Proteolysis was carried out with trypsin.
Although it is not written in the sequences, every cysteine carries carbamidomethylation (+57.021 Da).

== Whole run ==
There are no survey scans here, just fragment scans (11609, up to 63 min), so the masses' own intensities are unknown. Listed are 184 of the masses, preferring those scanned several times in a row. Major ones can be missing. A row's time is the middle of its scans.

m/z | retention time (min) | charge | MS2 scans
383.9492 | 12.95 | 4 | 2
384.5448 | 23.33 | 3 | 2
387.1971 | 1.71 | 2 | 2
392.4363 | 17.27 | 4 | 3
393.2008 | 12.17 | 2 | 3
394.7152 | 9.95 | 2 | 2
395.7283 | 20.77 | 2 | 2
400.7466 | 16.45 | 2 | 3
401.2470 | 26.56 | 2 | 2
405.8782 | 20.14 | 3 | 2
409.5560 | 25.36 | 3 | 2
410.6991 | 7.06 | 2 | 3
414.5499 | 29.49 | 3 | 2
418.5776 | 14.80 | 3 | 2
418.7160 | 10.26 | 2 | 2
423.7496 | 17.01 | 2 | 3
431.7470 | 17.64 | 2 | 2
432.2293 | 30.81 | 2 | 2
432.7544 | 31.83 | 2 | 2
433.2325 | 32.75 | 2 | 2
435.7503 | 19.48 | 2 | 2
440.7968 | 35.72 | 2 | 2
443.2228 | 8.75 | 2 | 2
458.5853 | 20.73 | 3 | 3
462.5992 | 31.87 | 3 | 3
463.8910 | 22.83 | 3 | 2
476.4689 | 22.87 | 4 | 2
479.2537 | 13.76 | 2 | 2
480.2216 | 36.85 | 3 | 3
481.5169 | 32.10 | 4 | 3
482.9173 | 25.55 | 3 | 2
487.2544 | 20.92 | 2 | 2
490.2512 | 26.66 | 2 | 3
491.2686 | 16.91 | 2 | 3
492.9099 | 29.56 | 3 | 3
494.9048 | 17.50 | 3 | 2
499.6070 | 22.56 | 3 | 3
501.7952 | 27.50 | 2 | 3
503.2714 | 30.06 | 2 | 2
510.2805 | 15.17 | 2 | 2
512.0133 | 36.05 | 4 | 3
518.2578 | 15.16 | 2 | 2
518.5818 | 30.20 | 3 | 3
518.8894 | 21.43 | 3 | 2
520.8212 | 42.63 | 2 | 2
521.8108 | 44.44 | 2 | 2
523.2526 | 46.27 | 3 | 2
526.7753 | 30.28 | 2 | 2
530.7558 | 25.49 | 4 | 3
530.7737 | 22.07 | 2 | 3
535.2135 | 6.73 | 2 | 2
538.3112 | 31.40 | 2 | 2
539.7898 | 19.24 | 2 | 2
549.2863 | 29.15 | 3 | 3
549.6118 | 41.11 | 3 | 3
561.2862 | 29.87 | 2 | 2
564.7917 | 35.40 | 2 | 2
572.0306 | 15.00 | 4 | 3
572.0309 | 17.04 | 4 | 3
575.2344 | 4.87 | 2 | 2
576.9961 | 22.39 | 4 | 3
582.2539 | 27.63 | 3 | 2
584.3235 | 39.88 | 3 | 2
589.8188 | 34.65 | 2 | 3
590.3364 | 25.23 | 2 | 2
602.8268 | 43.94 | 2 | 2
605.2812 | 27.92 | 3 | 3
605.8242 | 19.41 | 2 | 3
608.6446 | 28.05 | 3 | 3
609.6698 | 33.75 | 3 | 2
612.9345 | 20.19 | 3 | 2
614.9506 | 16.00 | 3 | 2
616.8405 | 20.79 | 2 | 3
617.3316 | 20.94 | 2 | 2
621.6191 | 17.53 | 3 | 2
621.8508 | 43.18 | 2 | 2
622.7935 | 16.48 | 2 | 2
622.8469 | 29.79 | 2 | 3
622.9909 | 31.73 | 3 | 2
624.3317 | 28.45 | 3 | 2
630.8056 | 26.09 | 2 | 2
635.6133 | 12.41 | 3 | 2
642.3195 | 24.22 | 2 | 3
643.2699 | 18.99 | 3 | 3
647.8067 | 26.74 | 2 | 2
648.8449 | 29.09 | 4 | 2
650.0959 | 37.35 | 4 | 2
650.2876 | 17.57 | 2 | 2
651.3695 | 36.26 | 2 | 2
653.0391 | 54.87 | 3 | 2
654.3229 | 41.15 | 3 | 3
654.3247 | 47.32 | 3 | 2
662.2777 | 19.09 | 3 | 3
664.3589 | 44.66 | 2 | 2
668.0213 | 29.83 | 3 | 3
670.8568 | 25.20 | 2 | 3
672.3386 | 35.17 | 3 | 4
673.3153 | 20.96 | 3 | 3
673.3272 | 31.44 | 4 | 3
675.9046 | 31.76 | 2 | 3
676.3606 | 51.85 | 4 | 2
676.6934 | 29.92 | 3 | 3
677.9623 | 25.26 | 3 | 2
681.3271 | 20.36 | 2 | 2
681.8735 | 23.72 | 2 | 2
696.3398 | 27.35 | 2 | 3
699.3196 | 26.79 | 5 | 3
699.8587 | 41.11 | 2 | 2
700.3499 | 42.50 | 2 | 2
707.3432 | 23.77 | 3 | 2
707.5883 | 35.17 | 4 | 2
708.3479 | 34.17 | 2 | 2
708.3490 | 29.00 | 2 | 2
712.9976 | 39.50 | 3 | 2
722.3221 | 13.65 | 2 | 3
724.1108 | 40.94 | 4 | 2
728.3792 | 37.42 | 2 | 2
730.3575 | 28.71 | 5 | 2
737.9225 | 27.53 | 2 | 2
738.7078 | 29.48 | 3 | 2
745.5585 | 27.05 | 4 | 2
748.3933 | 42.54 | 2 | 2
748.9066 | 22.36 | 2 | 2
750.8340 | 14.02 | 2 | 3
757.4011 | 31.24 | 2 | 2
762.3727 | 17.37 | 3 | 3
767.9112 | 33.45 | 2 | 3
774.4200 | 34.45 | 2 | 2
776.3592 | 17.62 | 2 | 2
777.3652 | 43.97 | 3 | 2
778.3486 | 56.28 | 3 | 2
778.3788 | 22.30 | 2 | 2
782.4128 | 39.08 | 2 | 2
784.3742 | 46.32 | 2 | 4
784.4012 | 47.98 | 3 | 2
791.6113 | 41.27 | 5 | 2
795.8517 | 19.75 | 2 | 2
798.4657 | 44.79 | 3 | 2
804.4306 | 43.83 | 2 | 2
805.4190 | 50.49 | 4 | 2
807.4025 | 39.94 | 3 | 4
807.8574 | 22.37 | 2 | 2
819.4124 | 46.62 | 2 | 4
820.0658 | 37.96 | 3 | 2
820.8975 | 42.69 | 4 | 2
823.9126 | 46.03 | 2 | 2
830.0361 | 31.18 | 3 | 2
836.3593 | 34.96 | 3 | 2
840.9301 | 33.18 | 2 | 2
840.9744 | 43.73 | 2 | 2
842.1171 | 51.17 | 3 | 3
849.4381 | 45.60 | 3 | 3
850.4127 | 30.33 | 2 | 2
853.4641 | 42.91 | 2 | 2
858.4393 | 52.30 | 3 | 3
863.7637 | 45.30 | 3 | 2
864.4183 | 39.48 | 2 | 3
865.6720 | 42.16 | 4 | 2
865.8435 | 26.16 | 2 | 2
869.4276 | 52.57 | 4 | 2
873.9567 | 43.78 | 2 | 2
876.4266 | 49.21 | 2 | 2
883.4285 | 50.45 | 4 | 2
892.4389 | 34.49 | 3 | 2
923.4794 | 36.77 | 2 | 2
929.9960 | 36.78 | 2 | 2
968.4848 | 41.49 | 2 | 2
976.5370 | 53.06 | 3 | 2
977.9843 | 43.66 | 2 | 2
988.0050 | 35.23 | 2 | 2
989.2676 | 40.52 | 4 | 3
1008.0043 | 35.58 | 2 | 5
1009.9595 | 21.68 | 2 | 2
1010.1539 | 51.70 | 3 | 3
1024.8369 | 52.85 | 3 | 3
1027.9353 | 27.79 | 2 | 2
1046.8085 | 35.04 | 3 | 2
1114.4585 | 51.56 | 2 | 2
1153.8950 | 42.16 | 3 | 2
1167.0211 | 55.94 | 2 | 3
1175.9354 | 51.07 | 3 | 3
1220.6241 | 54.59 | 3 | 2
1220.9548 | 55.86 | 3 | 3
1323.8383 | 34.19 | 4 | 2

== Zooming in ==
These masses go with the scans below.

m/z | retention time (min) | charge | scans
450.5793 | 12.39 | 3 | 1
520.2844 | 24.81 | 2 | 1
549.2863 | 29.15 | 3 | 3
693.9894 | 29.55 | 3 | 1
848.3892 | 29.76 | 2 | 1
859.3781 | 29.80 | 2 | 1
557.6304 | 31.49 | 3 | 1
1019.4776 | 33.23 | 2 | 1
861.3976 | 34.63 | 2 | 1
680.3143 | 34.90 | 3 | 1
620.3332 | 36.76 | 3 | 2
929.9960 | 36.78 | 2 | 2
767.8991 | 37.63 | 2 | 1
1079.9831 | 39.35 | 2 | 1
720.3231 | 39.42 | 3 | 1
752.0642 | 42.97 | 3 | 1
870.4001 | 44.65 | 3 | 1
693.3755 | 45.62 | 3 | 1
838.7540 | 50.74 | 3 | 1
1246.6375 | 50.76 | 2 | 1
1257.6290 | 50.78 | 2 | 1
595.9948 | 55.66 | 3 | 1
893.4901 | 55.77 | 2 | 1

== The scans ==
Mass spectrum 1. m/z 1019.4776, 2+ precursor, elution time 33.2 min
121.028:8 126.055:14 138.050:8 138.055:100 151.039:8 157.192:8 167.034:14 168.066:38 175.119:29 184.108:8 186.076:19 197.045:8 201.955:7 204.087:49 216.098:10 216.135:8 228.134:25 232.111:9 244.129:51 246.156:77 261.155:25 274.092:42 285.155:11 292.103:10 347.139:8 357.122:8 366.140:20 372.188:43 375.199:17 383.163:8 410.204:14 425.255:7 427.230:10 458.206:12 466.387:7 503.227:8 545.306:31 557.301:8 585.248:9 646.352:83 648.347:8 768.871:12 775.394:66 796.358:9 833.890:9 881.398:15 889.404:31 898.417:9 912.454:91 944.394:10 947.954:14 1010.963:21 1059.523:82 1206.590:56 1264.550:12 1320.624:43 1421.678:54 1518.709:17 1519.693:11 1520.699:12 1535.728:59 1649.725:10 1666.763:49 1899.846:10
Call: SGVQMNTNFFHETGLEAR
How sure: secure, 99%
Peak identities: {"175.12": "y1", "216.10": "int(NT)", "216.14": "a3", "228.13": "int(VQ)", "244.13": "b3", "246.16": "y2", "285.16": "int(GVQ)", "347.14": "int(MNT)", "372.19": "b4", "375.20": "y3", "503.23": "b5", "545.31": "y5", "646.35": "y6", "775.39": "y7", "833.89": "y14²⁺", "889.40": "y15-NH3²⁺", "912.45": "y8", "1010.96": "prec-NH3²⁺", "1059.52": "y9", "1206.59": "y10", "1320.62": "y11", "1421.68": "y12", "1518.71": "y13-NH3", "1535.73": "y13", "1649.73": "y14-NH3", "1666.76": "y14"}

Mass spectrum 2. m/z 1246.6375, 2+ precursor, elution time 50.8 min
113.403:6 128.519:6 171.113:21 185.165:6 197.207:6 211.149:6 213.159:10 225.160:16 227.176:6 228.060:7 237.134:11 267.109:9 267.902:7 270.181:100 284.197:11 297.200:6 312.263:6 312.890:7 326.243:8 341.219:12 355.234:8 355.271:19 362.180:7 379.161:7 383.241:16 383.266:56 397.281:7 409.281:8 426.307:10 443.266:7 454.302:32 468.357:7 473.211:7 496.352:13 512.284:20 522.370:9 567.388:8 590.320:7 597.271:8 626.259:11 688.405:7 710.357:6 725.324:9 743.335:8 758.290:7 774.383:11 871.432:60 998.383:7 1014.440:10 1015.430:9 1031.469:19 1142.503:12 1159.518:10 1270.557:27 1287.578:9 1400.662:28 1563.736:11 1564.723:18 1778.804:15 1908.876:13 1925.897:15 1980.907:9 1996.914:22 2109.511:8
Call: GLVLIAFSQYLQQCPFDEHVK
How sure: secure, 99%
Peak identities: {"171.11": "b2", "185.17": "int(LV-CO)", "213.16": "int(LV)", "227.18": "int(LI)", "237.13": "int(HV)", "267.11": "int(EH)", "270.18": "b3", "326.24": "int(LVL)", "355.27": "a4", "379.16": "int(SQY)", "383.24": "y3", "383.27": "b4", "397.28": "int(VLIA)", "468.36": "a5", "496.35": "b5", "512.28": "y4", "567.39": "b6", "626.26": "int(PFDEH)", "725.32": "int(PFDEHV)", "774.38": "y6", "871.43": "y7", "1014.44": "y8-NH3", "1031.47": "y8", "1142.50": "y9-NH3", "1159.52": "y9", "1270.56": "y10-NH3", "1287.58": "y10", "1400.66": "y11", "1563.74": "y12", "1778.80": "y14", "1908.88": "y15-NH3", "1925.90": "y15", "1996.91": "y16"}

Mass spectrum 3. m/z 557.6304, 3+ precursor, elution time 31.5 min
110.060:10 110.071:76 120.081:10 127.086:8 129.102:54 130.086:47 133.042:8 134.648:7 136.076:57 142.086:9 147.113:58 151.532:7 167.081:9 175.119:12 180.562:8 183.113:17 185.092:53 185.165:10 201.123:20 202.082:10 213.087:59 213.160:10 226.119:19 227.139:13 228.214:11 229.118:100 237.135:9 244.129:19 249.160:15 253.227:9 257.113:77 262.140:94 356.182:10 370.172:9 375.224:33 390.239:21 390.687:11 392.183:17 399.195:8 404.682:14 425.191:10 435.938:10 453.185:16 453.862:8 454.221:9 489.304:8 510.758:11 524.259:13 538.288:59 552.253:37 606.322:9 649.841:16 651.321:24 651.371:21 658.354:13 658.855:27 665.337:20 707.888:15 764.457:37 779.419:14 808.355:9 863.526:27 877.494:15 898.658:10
Call: [Delta:H(2)C(2)]-TEVSNNHVLIYLDK
How sure: favoured, 80%
Peak identities: {"110.07": "immonium H", "129.10": "y1-H2O", "130.09": "y1-NH3", "136.08": "immonium Y", "147.11": "y1", "185.17": "int(VL-CO)", "202.08": "int(SN)", "213.16": "int(VL)", "229.12": "a2", "237.14": "int(HV)", "244.13": "y2-H2O", "257.11": "b2", "262.14": "y2", "356.18": "b3", "375.22": "y3", "390.24": "int(LIY)", "392.18": "int(YLD)", "404.68": "b7²⁺", "453.19": "int(SNNH)", "454.22": "b8²⁺", "489.30": "int(VLIY)", "510.76": "b9²⁺", "538.29": "y4", "606.32": "y10-NH3²⁺", "649.84": "y11-NH3²⁺", "651.37": "y5", "658.35": "y11²⁺", "707.89": "y12²⁺", "764.46": "y6", "808.36": "b7", "863.53": "y7"}

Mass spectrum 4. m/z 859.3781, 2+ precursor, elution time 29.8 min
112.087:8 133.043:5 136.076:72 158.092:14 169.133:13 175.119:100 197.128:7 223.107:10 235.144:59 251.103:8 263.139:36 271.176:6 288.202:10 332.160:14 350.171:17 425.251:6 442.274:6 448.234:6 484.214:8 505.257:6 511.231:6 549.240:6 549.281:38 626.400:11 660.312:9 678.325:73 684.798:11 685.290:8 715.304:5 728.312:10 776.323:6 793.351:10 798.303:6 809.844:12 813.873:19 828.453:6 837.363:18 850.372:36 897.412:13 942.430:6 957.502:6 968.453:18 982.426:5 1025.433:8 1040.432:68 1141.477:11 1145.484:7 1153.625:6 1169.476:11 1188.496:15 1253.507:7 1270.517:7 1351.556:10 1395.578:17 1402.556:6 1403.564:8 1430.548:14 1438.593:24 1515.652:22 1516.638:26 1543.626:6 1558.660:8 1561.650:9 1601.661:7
Call: VYSYYNLDETCIR plus a sodium ion in place of a proton (+21.982 Da), site not determined
How sure: probable, 90%
Peak identities: {"112.09": "immonium R-NH3", "133.04": "immonium C(cam)", "136.08": "immonium Y", "158.09": "y1-NH3", "175.12": "y1", "223.11": "int(YS-CO)", "235.14": "a2", "251.10": "int(YS)", "263.14": "b2", "271.18": "y2-NH3", "288.20": "y2", "332.16": "b3-H2O", "350.17": "b3", "448.23": "y3", "549.28": "y4", "660.31": "y5-H2O", "678.33": "y5", "684.80": "y10²⁺", "728.31": "y11²⁺", "798.30": "y6-NH3", "809.84": "y12²⁺", "850.37": "prec-H2O²⁺", "1025.43": "y8-NH3", "1040.43": "b8", "1141.48": "a9", "1169.48": "b9", "1188.50": "y9-NH3", "1253.51": "b10-NH3", "1270.52": "b10", "1351.56": "y10-NH3", "1402.56": "a11", "1403.56": "a11 13C", "1430.55": "b11", "1438.59": "y11-NH3", "1515.65": "a12", "1543.63": "b12", "1601.66": "y12-NH3"}

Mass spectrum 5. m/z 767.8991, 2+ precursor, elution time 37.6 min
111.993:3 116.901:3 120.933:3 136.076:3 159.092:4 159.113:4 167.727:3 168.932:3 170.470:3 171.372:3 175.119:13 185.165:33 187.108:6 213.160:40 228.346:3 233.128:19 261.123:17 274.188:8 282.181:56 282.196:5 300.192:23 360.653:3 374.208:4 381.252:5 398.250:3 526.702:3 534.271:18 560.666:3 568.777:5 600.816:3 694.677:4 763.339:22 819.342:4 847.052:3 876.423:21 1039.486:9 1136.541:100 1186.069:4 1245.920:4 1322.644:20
Call: LVSVPYLGGDMEVR
How sure: secure, 99%
Peak identities: {"136.08": "immonium Y", "159.11": "int(VS-CO)", "175.12": "y1", "185.17": "a2", "187.11": "int(VS)", "213.16": "b2", "233.13": "int(PY-CO)", "261.12": "int(PY)", "274.19": "y2", "282.18": "b3-H2O", "300.19": "b3", "374.21": "int(PYL)", "381.25": "b4-H2O", "534.27": "y4", "568.78": "y10²⁺", "763.34": "y7", "876.42": "y8", "1039.49": "y9", "1136.54": "y10", "1322.64": "y12"}

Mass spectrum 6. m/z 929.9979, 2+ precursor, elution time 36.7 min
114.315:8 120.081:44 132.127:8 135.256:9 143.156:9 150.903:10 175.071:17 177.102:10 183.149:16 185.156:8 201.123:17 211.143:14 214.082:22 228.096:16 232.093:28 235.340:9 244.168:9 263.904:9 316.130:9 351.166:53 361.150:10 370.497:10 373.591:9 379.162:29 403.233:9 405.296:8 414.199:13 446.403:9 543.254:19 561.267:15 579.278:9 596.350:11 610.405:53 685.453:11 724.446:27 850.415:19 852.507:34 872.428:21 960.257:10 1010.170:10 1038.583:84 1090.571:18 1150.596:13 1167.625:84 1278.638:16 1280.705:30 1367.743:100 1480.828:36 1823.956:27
Call: SSGFLSIEWQNPRPLK
How sure: secure, 99%
Peak identities: {"120.08": "immonium F", "175.07": "b2", "183.15": "int(PL-CO)", "201.12": "int(LS)", "211.14": "int(PL)", "214.08": "b3-H2O", "232.09": "b3", "316.13": "int(EW)", "351.17": "a4", "361.15": "b4-H2O", "379.16": "b4", "561.27": "b6-H2O", "579.28": "b6", "610.41": "y5", "724.45": "y6", "852.51": "y7", "1038.58": "y8", "1150.60": "y9-NH3", "1167.63": "y9", "1280.71": "y10", "1367.74": "y11", "1480.83": "y12"}

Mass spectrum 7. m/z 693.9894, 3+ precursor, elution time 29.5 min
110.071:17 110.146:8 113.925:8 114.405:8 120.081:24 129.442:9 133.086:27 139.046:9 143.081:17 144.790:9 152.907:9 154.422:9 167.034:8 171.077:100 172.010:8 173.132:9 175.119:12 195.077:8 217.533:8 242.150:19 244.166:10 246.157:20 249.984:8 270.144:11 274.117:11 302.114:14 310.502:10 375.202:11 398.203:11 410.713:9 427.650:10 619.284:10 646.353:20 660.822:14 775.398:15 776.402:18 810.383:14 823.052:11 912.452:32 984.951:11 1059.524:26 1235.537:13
Against scan 1, this peptide measures about 42.01 Da heavier. Recurring here: that scan's y1, y2, y3, y6, y7, y8 and y9.
Call: [Delta:H(2)C(2)]-SGVQM[Oxidation]NTNFFHETGLEAR
How sure: probable, 85%
Peak identities: {"110.07": "immonium H", "120.08": "immonium F", "143.08": "a2", "171.08": "b2", "175.12": "y1", "242.15": "a3", "246.16": "y2", "270.14": "b3", "375.20": "y3", "398.20": "b4", "646.35": "y6", "660.82": "y11²⁺", "775.40": "y7", "912.45": "y8", "1059.52": "y9"}

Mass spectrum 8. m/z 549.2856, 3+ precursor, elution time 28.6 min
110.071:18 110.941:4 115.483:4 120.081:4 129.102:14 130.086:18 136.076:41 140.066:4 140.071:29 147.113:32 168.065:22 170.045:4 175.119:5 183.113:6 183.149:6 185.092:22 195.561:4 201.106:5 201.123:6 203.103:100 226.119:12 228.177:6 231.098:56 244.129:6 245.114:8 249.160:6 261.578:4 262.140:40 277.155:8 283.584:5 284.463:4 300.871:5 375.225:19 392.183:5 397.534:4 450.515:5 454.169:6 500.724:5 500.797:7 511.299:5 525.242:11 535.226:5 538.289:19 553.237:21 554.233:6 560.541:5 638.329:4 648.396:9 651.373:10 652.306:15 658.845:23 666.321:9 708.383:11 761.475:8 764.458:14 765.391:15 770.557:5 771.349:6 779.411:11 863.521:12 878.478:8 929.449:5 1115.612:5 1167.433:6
Call: TEVSNN[Deamidated]HVLIYLDK
How sure: probable, 85%
Also possible: TEVSN[Deamidated]NHVLIYLDK, outside chance, 10%
The site of the modification is ambiguous.
Peak identities (first sequence): {"110.07": "immonium H", "129.10": "y1-H2O", "130.09": "y1-NH3", "136.08": "immonium Y", "147.11": "y1", "203.10": "a2", "231.10": "b2", "244.13": "y2-H2O", "245.11": "y2-NH3", "249.16": "int(IY-CO)", "262.14": "y2", "277.16": "int(IY)", "375.23": "y3", "392.18": "int(YLD)", "454.17": "int(SNN[Deamidated]H)", "500.80": "y8²⁺", "538.29": "y4", "651.37": "y5", "658.85": "y11²⁺", "708.38": "y12²⁺", "764.46": "y6", "863.52": "y7", "1115.61": "y9"}

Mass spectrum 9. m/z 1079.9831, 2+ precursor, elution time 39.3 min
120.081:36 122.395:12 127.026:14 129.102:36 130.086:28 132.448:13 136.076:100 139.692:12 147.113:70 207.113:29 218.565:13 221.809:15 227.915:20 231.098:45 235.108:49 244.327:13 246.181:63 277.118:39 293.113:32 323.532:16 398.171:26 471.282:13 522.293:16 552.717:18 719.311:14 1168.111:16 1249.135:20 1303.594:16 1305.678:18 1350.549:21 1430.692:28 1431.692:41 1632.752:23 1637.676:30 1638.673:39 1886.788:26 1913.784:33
Call: AYYEDSPQQVFSAEFEVK + a sodium ion in place of a proton (+21.982 Da) (site open)
How sure: uncertain, 40%
Peak identities: {"120.08": "immonium F", "129.10": "y1-H2O", "130.09": "y1-NH3", "136.08": "immonium Y", "147.11": "y1", "207.11": "a2", "235.11": "b2", "246.18": "y2", "277.12": "int(FE)", "293.11": "int(YE)", "398.17": "b3", "522.29": "y4", "1430.69": "y12", "1431.69": "y12 13C", "1632.75": "y14", "1637.68": "b14", "1638.67": "b14 13C", "1913.78": "b16"}

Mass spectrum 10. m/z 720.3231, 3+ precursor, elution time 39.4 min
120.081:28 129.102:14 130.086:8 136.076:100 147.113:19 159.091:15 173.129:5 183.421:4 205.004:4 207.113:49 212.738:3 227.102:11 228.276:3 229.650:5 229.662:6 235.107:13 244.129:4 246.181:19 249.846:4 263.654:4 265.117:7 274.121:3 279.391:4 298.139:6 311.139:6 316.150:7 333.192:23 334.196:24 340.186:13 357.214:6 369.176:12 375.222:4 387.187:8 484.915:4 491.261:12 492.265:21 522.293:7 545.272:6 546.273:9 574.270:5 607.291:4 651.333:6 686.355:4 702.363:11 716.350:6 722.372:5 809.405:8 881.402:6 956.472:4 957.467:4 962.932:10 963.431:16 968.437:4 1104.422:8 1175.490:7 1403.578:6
Call: AYYEDSPQQVFSAEFEVK and a sodium ion in place of a proton (+21.982 Da), position not fixed by the fragments
How sure: probable, 90%
Peak identities: {"120.08": "immonium F", "129.10": "y1-H2O", "130.09": "y1-NH3", "136.08": "immonium Y", "147.11": "y1", "207.11": "a2", "235.11": "b2", "246.18": "y2", "357.21": "y3-H2O", "375.22": "y3", "522.29": "y4", "651.33": "y5", "722.37": "y6", "809.41": "y7", "881.40": "y15²⁺", "956.47": "y8", "962.93": "y16²⁺", "963.43": "y16²⁺ 13C", "1104.42": "b9"}

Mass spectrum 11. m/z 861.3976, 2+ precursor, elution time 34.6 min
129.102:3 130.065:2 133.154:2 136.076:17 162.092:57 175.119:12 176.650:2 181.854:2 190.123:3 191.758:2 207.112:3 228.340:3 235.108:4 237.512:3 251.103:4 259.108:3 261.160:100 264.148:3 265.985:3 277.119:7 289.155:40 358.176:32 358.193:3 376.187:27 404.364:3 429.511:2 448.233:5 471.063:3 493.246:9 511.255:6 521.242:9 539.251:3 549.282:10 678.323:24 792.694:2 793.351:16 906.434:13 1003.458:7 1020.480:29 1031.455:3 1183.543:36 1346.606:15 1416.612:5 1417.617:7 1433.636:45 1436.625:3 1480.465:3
Compared with scan 4, the neutral mass is about 4.04 Da heavier. The peaks in common include that scan's y1, y3, y4 and y5.
Call: [Delta:H(2)C(2)]-VYSYYNLDETCIR
How sure: uncertain, 60%
Peak identities: {"136.08": "immonium Y", "175.12": "y1", "251.10": "int(YS)", "261.16": "a2", "289.16": "b2", "358.18": "b3-H2O", "376.19": "b3", "448.23": "y3", "511.26": "a4", "521.24": "b4-H2O", "539.25": "b4", "549.28": "y4", "678.32": "y5", "793.35": "y6", "906.43": "y7", "1003.46": "y8-NH3", "1020.48": "y8", "1183.54": "y9", "1346.61": "y10", "1416.61": "y11-NH3", "1417.62": "y11-NH3 13C", "1433.64": "y11"}

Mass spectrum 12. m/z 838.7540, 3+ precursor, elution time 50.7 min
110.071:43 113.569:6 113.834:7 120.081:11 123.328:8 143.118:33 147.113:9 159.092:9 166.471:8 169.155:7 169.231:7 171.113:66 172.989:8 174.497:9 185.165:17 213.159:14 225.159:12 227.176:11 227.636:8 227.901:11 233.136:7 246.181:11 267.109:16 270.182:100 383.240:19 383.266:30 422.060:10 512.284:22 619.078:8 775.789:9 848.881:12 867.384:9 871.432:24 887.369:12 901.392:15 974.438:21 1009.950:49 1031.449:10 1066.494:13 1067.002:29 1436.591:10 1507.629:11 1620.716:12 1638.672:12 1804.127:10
Call: no peptide assigned

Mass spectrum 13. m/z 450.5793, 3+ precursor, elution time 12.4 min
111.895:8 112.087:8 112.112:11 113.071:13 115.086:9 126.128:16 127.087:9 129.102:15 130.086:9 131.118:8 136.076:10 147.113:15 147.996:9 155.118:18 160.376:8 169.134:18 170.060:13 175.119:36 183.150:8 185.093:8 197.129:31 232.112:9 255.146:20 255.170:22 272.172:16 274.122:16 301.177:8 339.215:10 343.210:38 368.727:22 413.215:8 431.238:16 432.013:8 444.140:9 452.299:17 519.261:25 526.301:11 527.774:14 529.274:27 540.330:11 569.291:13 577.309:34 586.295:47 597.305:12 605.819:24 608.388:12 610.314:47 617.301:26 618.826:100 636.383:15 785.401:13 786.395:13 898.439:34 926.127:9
Call: [Delta:H(2)C(2)]-LGVRPSQGGEAPR
How sure: probable, 85%
Peak identities: {"112.09": "immonium R-NH3", "112.11": "a1", "169.13": "a2", "175.12": "y1", "185.09": "int(PS)", "197.13": "b2", "255.15": "y2-NH3", "272.17": "y2", "343.21": "y3", "431.24": "b9-NH3²⁺", "452.30": "b4", "519.26": "y10-NH3²⁺", "527.77": "y10²⁺", "529.27": "y5", "577.31": "y11²⁺", "586.30": "y6", "597.31": "y12-NH3²⁺", "605.82": "y12²⁺", "608.39": "a6", "636.38": "b6", "898.44": "y9"}

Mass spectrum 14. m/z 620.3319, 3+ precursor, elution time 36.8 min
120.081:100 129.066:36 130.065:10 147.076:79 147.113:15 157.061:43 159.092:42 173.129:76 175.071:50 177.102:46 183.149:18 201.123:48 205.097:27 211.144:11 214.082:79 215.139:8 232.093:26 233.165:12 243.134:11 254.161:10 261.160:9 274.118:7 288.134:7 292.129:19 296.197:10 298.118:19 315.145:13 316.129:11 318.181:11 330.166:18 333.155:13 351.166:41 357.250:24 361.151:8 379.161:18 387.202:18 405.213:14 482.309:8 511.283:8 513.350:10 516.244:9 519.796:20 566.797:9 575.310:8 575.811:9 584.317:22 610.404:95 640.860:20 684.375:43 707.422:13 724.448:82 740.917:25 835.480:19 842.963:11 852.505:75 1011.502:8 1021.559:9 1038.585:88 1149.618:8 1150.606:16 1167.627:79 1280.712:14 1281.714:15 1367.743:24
Same neutral mass as scan 6, at another charge and at about the same time. Recurring here: that scan's b4, y5, y6, y7, y8, y9, y10 and y11.
Call: SSGFLSIEWQNPRPLK
How sure: secure, 99%
Peak identities: {"120.08": "immonium F", "147.08": "a2", "147.11": "y1", "157.06": "b2-H2O", "159.09": "immonium W", "173.13": "int(LS-CO)", "175.07": "b2", "177.10": "int(GF-CO)", "183.15": "int(PL-CO)", "201.12": "int(LS)", "205.10": "int(GF)", "211.14": "int(PL)", "214.08": "b3-H2O", "215.14": "int(IE-CO)", "232.09": "b3", "233.17": "int(FL-CO)", "243.13": "int(IE)", "254.16": "int(PR)", "261.16": "int(FL)", "274.12": "int(SGF-H2O)", "288.13": "int(EW-CO)", "292.13": "int(SGF)", "298.12": "int(EW-H2O)", "315.15": "int(WQ)", "316.13": "int(EW)", "318.18": "int(GFL)", "330.17": "int(SIE)", "351.17": "a4", "357.25": "y3", "361.15": "b4-H2O", "379.16": "b4", "405.21": "int(SGFL)", "511.28": "y8-NH3²⁺", "513.35": "y4", "516.24": "int(SIEW)", "519.80": "y8²⁺", "575.31": "y9-H2O²⁺", "575.81": "y9-H2O²⁺ 13C", "584.32": "y9²⁺", "610.40": "y5", "640.86": "y10²⁺", "684.38": "y11²⁺", "707.42": "y6-NH3", "724.45": "y6", "740.92": "y12²⁺", "835.48": "y7-NH3", "842.96": "y14²⁺", "852.51": "y7", "1021.56": "y8-NH3", "1038.59": "y8", "1149.62": "y9-H2O", "1150.61": "y9-NH3", "1167.63": "y9", "1280.71": "y10", "1281.71": "y10 13C", "1367.74": "y11"}

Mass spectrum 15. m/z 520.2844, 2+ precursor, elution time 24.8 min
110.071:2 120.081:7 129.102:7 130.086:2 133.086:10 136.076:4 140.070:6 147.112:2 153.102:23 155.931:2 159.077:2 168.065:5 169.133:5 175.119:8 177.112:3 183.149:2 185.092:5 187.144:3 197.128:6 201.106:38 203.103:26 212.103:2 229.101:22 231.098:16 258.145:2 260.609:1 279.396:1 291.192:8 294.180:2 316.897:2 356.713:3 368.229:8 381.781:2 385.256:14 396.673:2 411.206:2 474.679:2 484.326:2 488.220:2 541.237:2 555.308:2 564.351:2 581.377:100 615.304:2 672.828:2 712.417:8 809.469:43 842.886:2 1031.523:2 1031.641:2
Call: TEPMPVPLR
How sure: secure, 99%
Peak identities: {"169.13": "int(PV-CO)", "175.12": "y1", "197.13": "int(PV)", "201.11": "int(PM-CO)", "203.10": "a2", "229.10": "int(PM)", "231.10": "b2", "291.19": "y5²⁺", "294.18": "int(PVP)", "356.71": "y6²⁺", "368.23": "y3-NH3", "385.26": "y3", "484.33": "y4", "564.35": "y5-NH3", "581.38": "y5", "712.42": "y6", "809.47": "y7"}

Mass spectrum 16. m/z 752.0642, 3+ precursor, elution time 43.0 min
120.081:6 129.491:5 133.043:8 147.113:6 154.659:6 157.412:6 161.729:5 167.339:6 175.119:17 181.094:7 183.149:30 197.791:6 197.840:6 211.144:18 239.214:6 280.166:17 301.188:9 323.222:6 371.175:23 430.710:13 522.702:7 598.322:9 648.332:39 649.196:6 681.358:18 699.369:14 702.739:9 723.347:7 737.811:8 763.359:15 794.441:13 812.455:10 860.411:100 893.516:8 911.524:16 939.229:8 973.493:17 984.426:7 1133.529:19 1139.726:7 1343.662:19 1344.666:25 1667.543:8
Call: PATLSQTIVPICLPDSGLSER
How sure: secure, 99%
Peak identities: {"133.04": "immonium C(cam)", "175.12": "y1", "183.15": "int(PI-CO)", "211.14": "int(PI)", "371.18": "int(PIC)", "430.71": "y8²⁺", "598.32": "b6", "648.33": "y6", "681.36": "b7-H2O", "699.37": "b7", "763.36": "y7", "794.44": "b8-H2O", "812.46": "b8", "860.41": "y8", "893.52": "b9-H2O", "911.52": "b9", "973.49": "y9", "1133.53": "y10", "1343.66": "y12", "1344.67": "y12 13C"}

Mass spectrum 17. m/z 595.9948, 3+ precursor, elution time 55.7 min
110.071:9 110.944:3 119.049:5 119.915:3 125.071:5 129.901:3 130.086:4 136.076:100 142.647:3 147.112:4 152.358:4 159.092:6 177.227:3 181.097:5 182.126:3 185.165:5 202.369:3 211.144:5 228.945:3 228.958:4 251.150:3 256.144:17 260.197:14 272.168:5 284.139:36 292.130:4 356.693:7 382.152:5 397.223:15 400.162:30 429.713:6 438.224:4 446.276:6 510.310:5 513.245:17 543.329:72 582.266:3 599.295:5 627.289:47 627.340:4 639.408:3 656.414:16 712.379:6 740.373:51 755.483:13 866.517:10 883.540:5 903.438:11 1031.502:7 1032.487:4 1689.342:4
Call: DFHINLYQVLPWLK
How sure: secure, 99%
Peak identities: {"110.07": "immonium H", "130.09": "y1-NH3", "136.08": "immonium Y", "147.11": "y1", "159.09": "immonium W", "211.14": "int(LP)", "251.15": "int(HI)", "256.14": "int(PW-CO)", "260.20": "y2", "272.17": "y4²⁺", "284.14": "int(PW)", "292.13": "int(YQ)", "382.15": "b3-H2O", "397.22": "int(LPW)", "400.16": "b3", "446.28": "y3", "510.31": "int(LPWL)", "513.25": "b4", "543.33": "y4", "599.30": "a5", "627.29": "b5", "656.41": "y5", "712.38": "a6", "740.37": "b6", "755.48": "y6", "866.52": "y7-NH3", "883.54": "y7", "903.44": "b7", "1031.50": "b8"}

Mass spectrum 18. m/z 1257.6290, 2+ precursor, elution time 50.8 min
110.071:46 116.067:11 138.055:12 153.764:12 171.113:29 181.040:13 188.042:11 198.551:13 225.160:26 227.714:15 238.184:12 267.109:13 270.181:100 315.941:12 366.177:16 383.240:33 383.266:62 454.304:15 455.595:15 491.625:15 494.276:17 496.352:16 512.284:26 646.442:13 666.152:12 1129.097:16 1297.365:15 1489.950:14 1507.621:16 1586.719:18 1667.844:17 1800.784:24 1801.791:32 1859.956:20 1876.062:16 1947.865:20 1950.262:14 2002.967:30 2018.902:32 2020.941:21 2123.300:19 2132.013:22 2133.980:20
Call: GLVLIAFSQYLQQCPFDEHVK plus a sodium ion in place of a proton (+21.982 Da), site not determined
How sure: uncertain, 40%
Peak identities: {"110.07": "immonium H", "171.11": "b2", "267.11": "int(EH)", "270.18": "b3", "366.18": "int(EHV)", "383.24": "y3", "383.27": "b4", "494.28": "y4-H2O", "496.35": "b5", "512.28": "y4", "1800.78": "y14", "1801.79": "y14 13C", "1947.87": "y15", "2002.97": "b17", "2018.90": "y16", "2132.01": "b18"}

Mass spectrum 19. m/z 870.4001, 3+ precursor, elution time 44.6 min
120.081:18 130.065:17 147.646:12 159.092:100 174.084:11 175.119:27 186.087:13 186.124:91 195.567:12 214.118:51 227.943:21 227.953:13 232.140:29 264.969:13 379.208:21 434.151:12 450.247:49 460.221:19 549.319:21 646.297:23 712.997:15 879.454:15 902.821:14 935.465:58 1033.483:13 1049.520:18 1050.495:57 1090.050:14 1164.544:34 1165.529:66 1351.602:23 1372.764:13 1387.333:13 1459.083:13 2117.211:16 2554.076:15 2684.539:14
Call: NVVDGQPFTNWWDN[Deamidated]GSNQVAFGR
How sure: probable, 90%
Peak identities: {"120.08": "immonium F", "159.09": "immonium W", "175.12": "y1", "186.09": "int(GQ)", "186.12": "a2", "214.12": "b2", "232.14": "y2", "379.21": "y3", "450.25": "y4", "460.22": "int(PFTN)", "549.32": "y5", "646.30": "int(PFTNW)", "935.47": "y9", "1050.50": "y10", "1165.53": "y11", "1351.60": "y12"}

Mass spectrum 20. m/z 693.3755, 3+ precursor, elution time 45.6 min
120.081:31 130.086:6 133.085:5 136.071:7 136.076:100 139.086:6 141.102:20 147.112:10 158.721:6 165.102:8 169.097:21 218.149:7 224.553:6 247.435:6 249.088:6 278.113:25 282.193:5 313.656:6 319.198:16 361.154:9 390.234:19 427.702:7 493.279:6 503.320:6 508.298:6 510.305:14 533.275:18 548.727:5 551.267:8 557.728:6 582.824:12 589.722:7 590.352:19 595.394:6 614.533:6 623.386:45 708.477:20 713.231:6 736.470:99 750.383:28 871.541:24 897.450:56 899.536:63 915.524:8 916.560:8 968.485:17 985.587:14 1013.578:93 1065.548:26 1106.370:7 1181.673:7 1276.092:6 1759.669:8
Call: [Delta:H(2)C(2)]-VRVELLYNPAFCSLATAK
How sure: probable, 85%
Peak identities: {"120.08": "immonium F", "130.09": "y1-NH3", "133.09": "b2-NH3²⁺", "136.08": "immonium Y", "141.10": "int(PA-CO)", "147.11": "y1", "169.10": "int(PA)", "218.15": "y2", "278.11": "int(YN)", "282.19": "b2", "319.20": "y3", "361.15": "int(CSL)", "390.23": "y4", "493.28": "b4-NH3", "503.32": "y5", "510.31": "b4", "533.28": "y10²⁺", "582.82": "b10-NH3²⁺", "590.35": "y6", "595.39": "a5", "623.39": "b5", "708.48": "a6", "736.47": "b6", "750.38": "y7", "871.54": "a7", "897.45": "y8", "899.54": "b7", "968.49": "y9", "985.59": "a8", "1013.58": "b8", "1065.55": "y10", "1181.67": "b10"}

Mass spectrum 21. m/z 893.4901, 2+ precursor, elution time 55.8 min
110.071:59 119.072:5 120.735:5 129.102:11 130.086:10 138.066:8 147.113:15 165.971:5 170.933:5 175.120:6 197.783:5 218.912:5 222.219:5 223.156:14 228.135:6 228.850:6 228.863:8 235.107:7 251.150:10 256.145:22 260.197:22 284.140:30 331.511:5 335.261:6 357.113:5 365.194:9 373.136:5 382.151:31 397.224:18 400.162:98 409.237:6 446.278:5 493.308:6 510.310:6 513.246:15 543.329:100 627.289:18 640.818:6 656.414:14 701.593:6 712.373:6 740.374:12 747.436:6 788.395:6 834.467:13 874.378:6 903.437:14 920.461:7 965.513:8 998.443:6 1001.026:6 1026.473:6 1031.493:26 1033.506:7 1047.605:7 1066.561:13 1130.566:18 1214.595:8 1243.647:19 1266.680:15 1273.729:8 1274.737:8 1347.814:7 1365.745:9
The same neutral mass as scan 17, in a different charge state and at about the same time. Recurring here: scan 17's b6, b7, b8, y1, y2, y3, y4 and y5.
Call: DFHINLYQVLPWLK
How sure: secure, 99%
Peak identities: {"110.07": "immonium H", "129.10": "y1-H2O", "130.09": "y1-NH3", "147.11": "y1", "223.16": "int(HI-CO)", "228.14": "int(IN)", "235.11": "a2", "251.15": "int(HI)", "256.15": "int(PW-CO)", "260.20": "y2", "284.14": "int(PW)", "365.19": "int(HIN)", "382.15": "b3-H2O", "397.22": "int(LPW)", "400.16": "b3", "446.28": "y3", "510.31": "int(LPWL)", "513.25": "b4", "543.33": "y4", "627.29": "b5", "656.41": "y5", "712.37": "a6", "740.37": "b6", "903.44": "b7", "1031.49": "b8", "1130.57": "b9", "1243.65": "b10", "1273.73": "y10", "1274.74": "y10 13C"}
Likely co-fragmented peptide: LSTPTYGDLNHLVSLTMSGITTSLR (3+), giving y1 175.12, y7 747.44, y8 834.47, y9 965.51, y10 1066.56, y12 1266.68, y13 1365.75

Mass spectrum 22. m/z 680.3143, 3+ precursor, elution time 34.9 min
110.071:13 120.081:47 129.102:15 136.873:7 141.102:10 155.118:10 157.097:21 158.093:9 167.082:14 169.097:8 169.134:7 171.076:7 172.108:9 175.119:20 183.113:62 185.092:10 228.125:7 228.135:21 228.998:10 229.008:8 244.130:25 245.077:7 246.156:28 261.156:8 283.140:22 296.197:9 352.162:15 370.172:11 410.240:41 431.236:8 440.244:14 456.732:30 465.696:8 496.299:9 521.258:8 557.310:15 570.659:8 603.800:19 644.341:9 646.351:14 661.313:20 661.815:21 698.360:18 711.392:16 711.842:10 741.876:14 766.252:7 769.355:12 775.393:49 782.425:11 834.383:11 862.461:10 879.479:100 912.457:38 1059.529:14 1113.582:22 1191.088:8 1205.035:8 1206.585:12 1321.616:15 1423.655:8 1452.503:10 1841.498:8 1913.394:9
Relative to scan 1, this peptide measures about 0.98 Da heavier. Recurring here: that scan's b3, y1, y2, y6, y7, y8, y9 and y10. Moved by the same mass, divided by the ion's charge: that scan's y11 to 1321.62, y14²⁺ to 834.38.
Call: SGVQMNTN[Deamidated]FFHETGLEAR
How sure: secure, 99%
Peak identities: {"110.07": "immonium H", "120.08": "immonium F", "158.09": "y1-NH3", "175.12": "y1", "244.13": "b3", "246.16": "y2", "456.73": "y8²⁺", "521.26": "y9-H2O²⁺", "603.80": "y10²⁺", "646.35": "y6", "661.31": "y11²⁺", "661.82": "y11²⁺ 13C", "711.84": "y12²⁺", "775.39": "y7", "834.38": "y14²⁺", "912.46": "y8", "1059.53": "y9", "1206.59": "y10", "1321.62": "y11"}

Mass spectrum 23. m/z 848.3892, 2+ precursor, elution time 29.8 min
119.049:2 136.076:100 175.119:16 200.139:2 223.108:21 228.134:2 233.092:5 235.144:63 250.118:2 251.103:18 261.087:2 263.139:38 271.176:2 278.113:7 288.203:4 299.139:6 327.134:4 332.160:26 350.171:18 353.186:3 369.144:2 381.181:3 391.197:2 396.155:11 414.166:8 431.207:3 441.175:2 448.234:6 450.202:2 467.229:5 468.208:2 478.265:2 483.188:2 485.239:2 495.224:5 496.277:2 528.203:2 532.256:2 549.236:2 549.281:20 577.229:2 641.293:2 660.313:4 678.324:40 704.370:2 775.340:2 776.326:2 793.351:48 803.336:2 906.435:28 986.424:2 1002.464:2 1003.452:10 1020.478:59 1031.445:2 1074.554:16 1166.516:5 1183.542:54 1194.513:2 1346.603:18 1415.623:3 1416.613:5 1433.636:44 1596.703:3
Relative to scan 4, the neutral mass is about 21.98 Da lighter. The peaks in common include that scan's b2, b3, y1, y2, y3, y4 and y5.
Call: VYSYYNLDETCIR
How sure: secure, 99%
Peak identities: {"136.08": "immonium Y", "175.12": "y1", "200.14": "int(NL-CO)", "223.11": "int(YS-CO)", "228.13": "int(NL)", "233.09": "int(YS-H2O)", "235.14": "a2", "250.12": "int(YN-CO)", "251.10": "int(YS)", "263.14": "b2", "271.18": "y2-NH3", "278.11": "int(YN)", "288.20": "y2", "299.14": "int(YY-CO)", "327.13": "int(YY)", "332.16": "b3-H2O", "350.17": "b3", "391.20": "int(YNL)", "396.16": "int(YSY-H2O)", "414.17": "int(YSY)", "431.21": "y3-NH3", "441.18": "int(YYN)", "448.23": "y3", "495.22": "b4-H2O", "532.26": "y4-NH3", "549.28": "y4", "577.23": "int(YSYY)", "660.31": "y5-H2O", "678.32": "y5", "775.34": "y6-H2O", "776.33": "y6-NH3", "793.35": "y6", "906.44": "y7", "1002.46": "y8-H2O", "1003.45": "y8-NH3", "1020.48": "y8", "1166.52": "y9-NH3", "1183.54": "y9", "1346.60": "y10", "1415.62": "y11-H2O", "1416.61": "y11-NH3", "1433.64": "y11", "1596.70": "y12"}

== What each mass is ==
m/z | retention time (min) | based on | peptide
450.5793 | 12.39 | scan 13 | [Delta:H(2)C(2)]-LGVRPSQGGEAPR
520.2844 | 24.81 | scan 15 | TEPMPVPLR
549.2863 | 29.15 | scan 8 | TEVSNN[Deamidated]HVLIYLDK (site uncertain)
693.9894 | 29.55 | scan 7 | [Delta:H(2)C(2)]-SGVQM[Oxidation]NTNFFHETGLEAR
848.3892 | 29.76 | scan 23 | VYSYYNLDETCIR
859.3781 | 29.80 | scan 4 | VYSYYNLDETCIR + a sodium ion in place of a proton (+21.982 Da) (site open)
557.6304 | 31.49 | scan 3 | [Delta:H(2)C(2)]-TEVSNNHVLIYLDK (uncertain)
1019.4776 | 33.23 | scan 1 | SGVQMNTNFFHETGLEAR
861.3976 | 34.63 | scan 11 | [Delta:H(2)C(2)]-VYSYYNLDETCIR (uncertain)
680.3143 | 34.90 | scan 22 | SGVQMNTN[Deamidated]FFHETGLEAR
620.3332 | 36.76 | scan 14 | SSGFLSIEWQNPRPLK
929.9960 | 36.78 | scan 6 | SSGFLSIEWQNPRPLK
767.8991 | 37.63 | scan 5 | LVSVPYLGGDMEVR
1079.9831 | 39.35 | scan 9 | AYYEDSPQQVFSAEFEVK and a sodium ion in place of a proton (+21.982 Da), position not fixed by the fragments (only a guess)
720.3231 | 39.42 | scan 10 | AYYEDSPQQVFSAEFEVK plus a sodium ion in place of a proton (+21.982 Da), site not determined
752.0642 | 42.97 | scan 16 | PATLSQTIVPICLPDSGLSER
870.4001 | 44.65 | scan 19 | NVVDGQPFTNWWDN[Deamidated]GSNQVAFGR
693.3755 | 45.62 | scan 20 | [Delta:H(2)C(2)]-VRVELLYNPAFCSLATAK
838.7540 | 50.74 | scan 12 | not assigned
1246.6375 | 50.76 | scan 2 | GLVLIAFSQYLQQCPFDEHVK
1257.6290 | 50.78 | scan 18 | GLVLIAFSQYLQQCPFDEHVK, carrying a sodium ion in place of a proton (+21.982 Da) at an undetermined site (only a guess)
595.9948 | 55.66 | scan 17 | DFHINLYQVLPWLK
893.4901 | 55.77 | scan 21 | DFHINLYQVLPWLK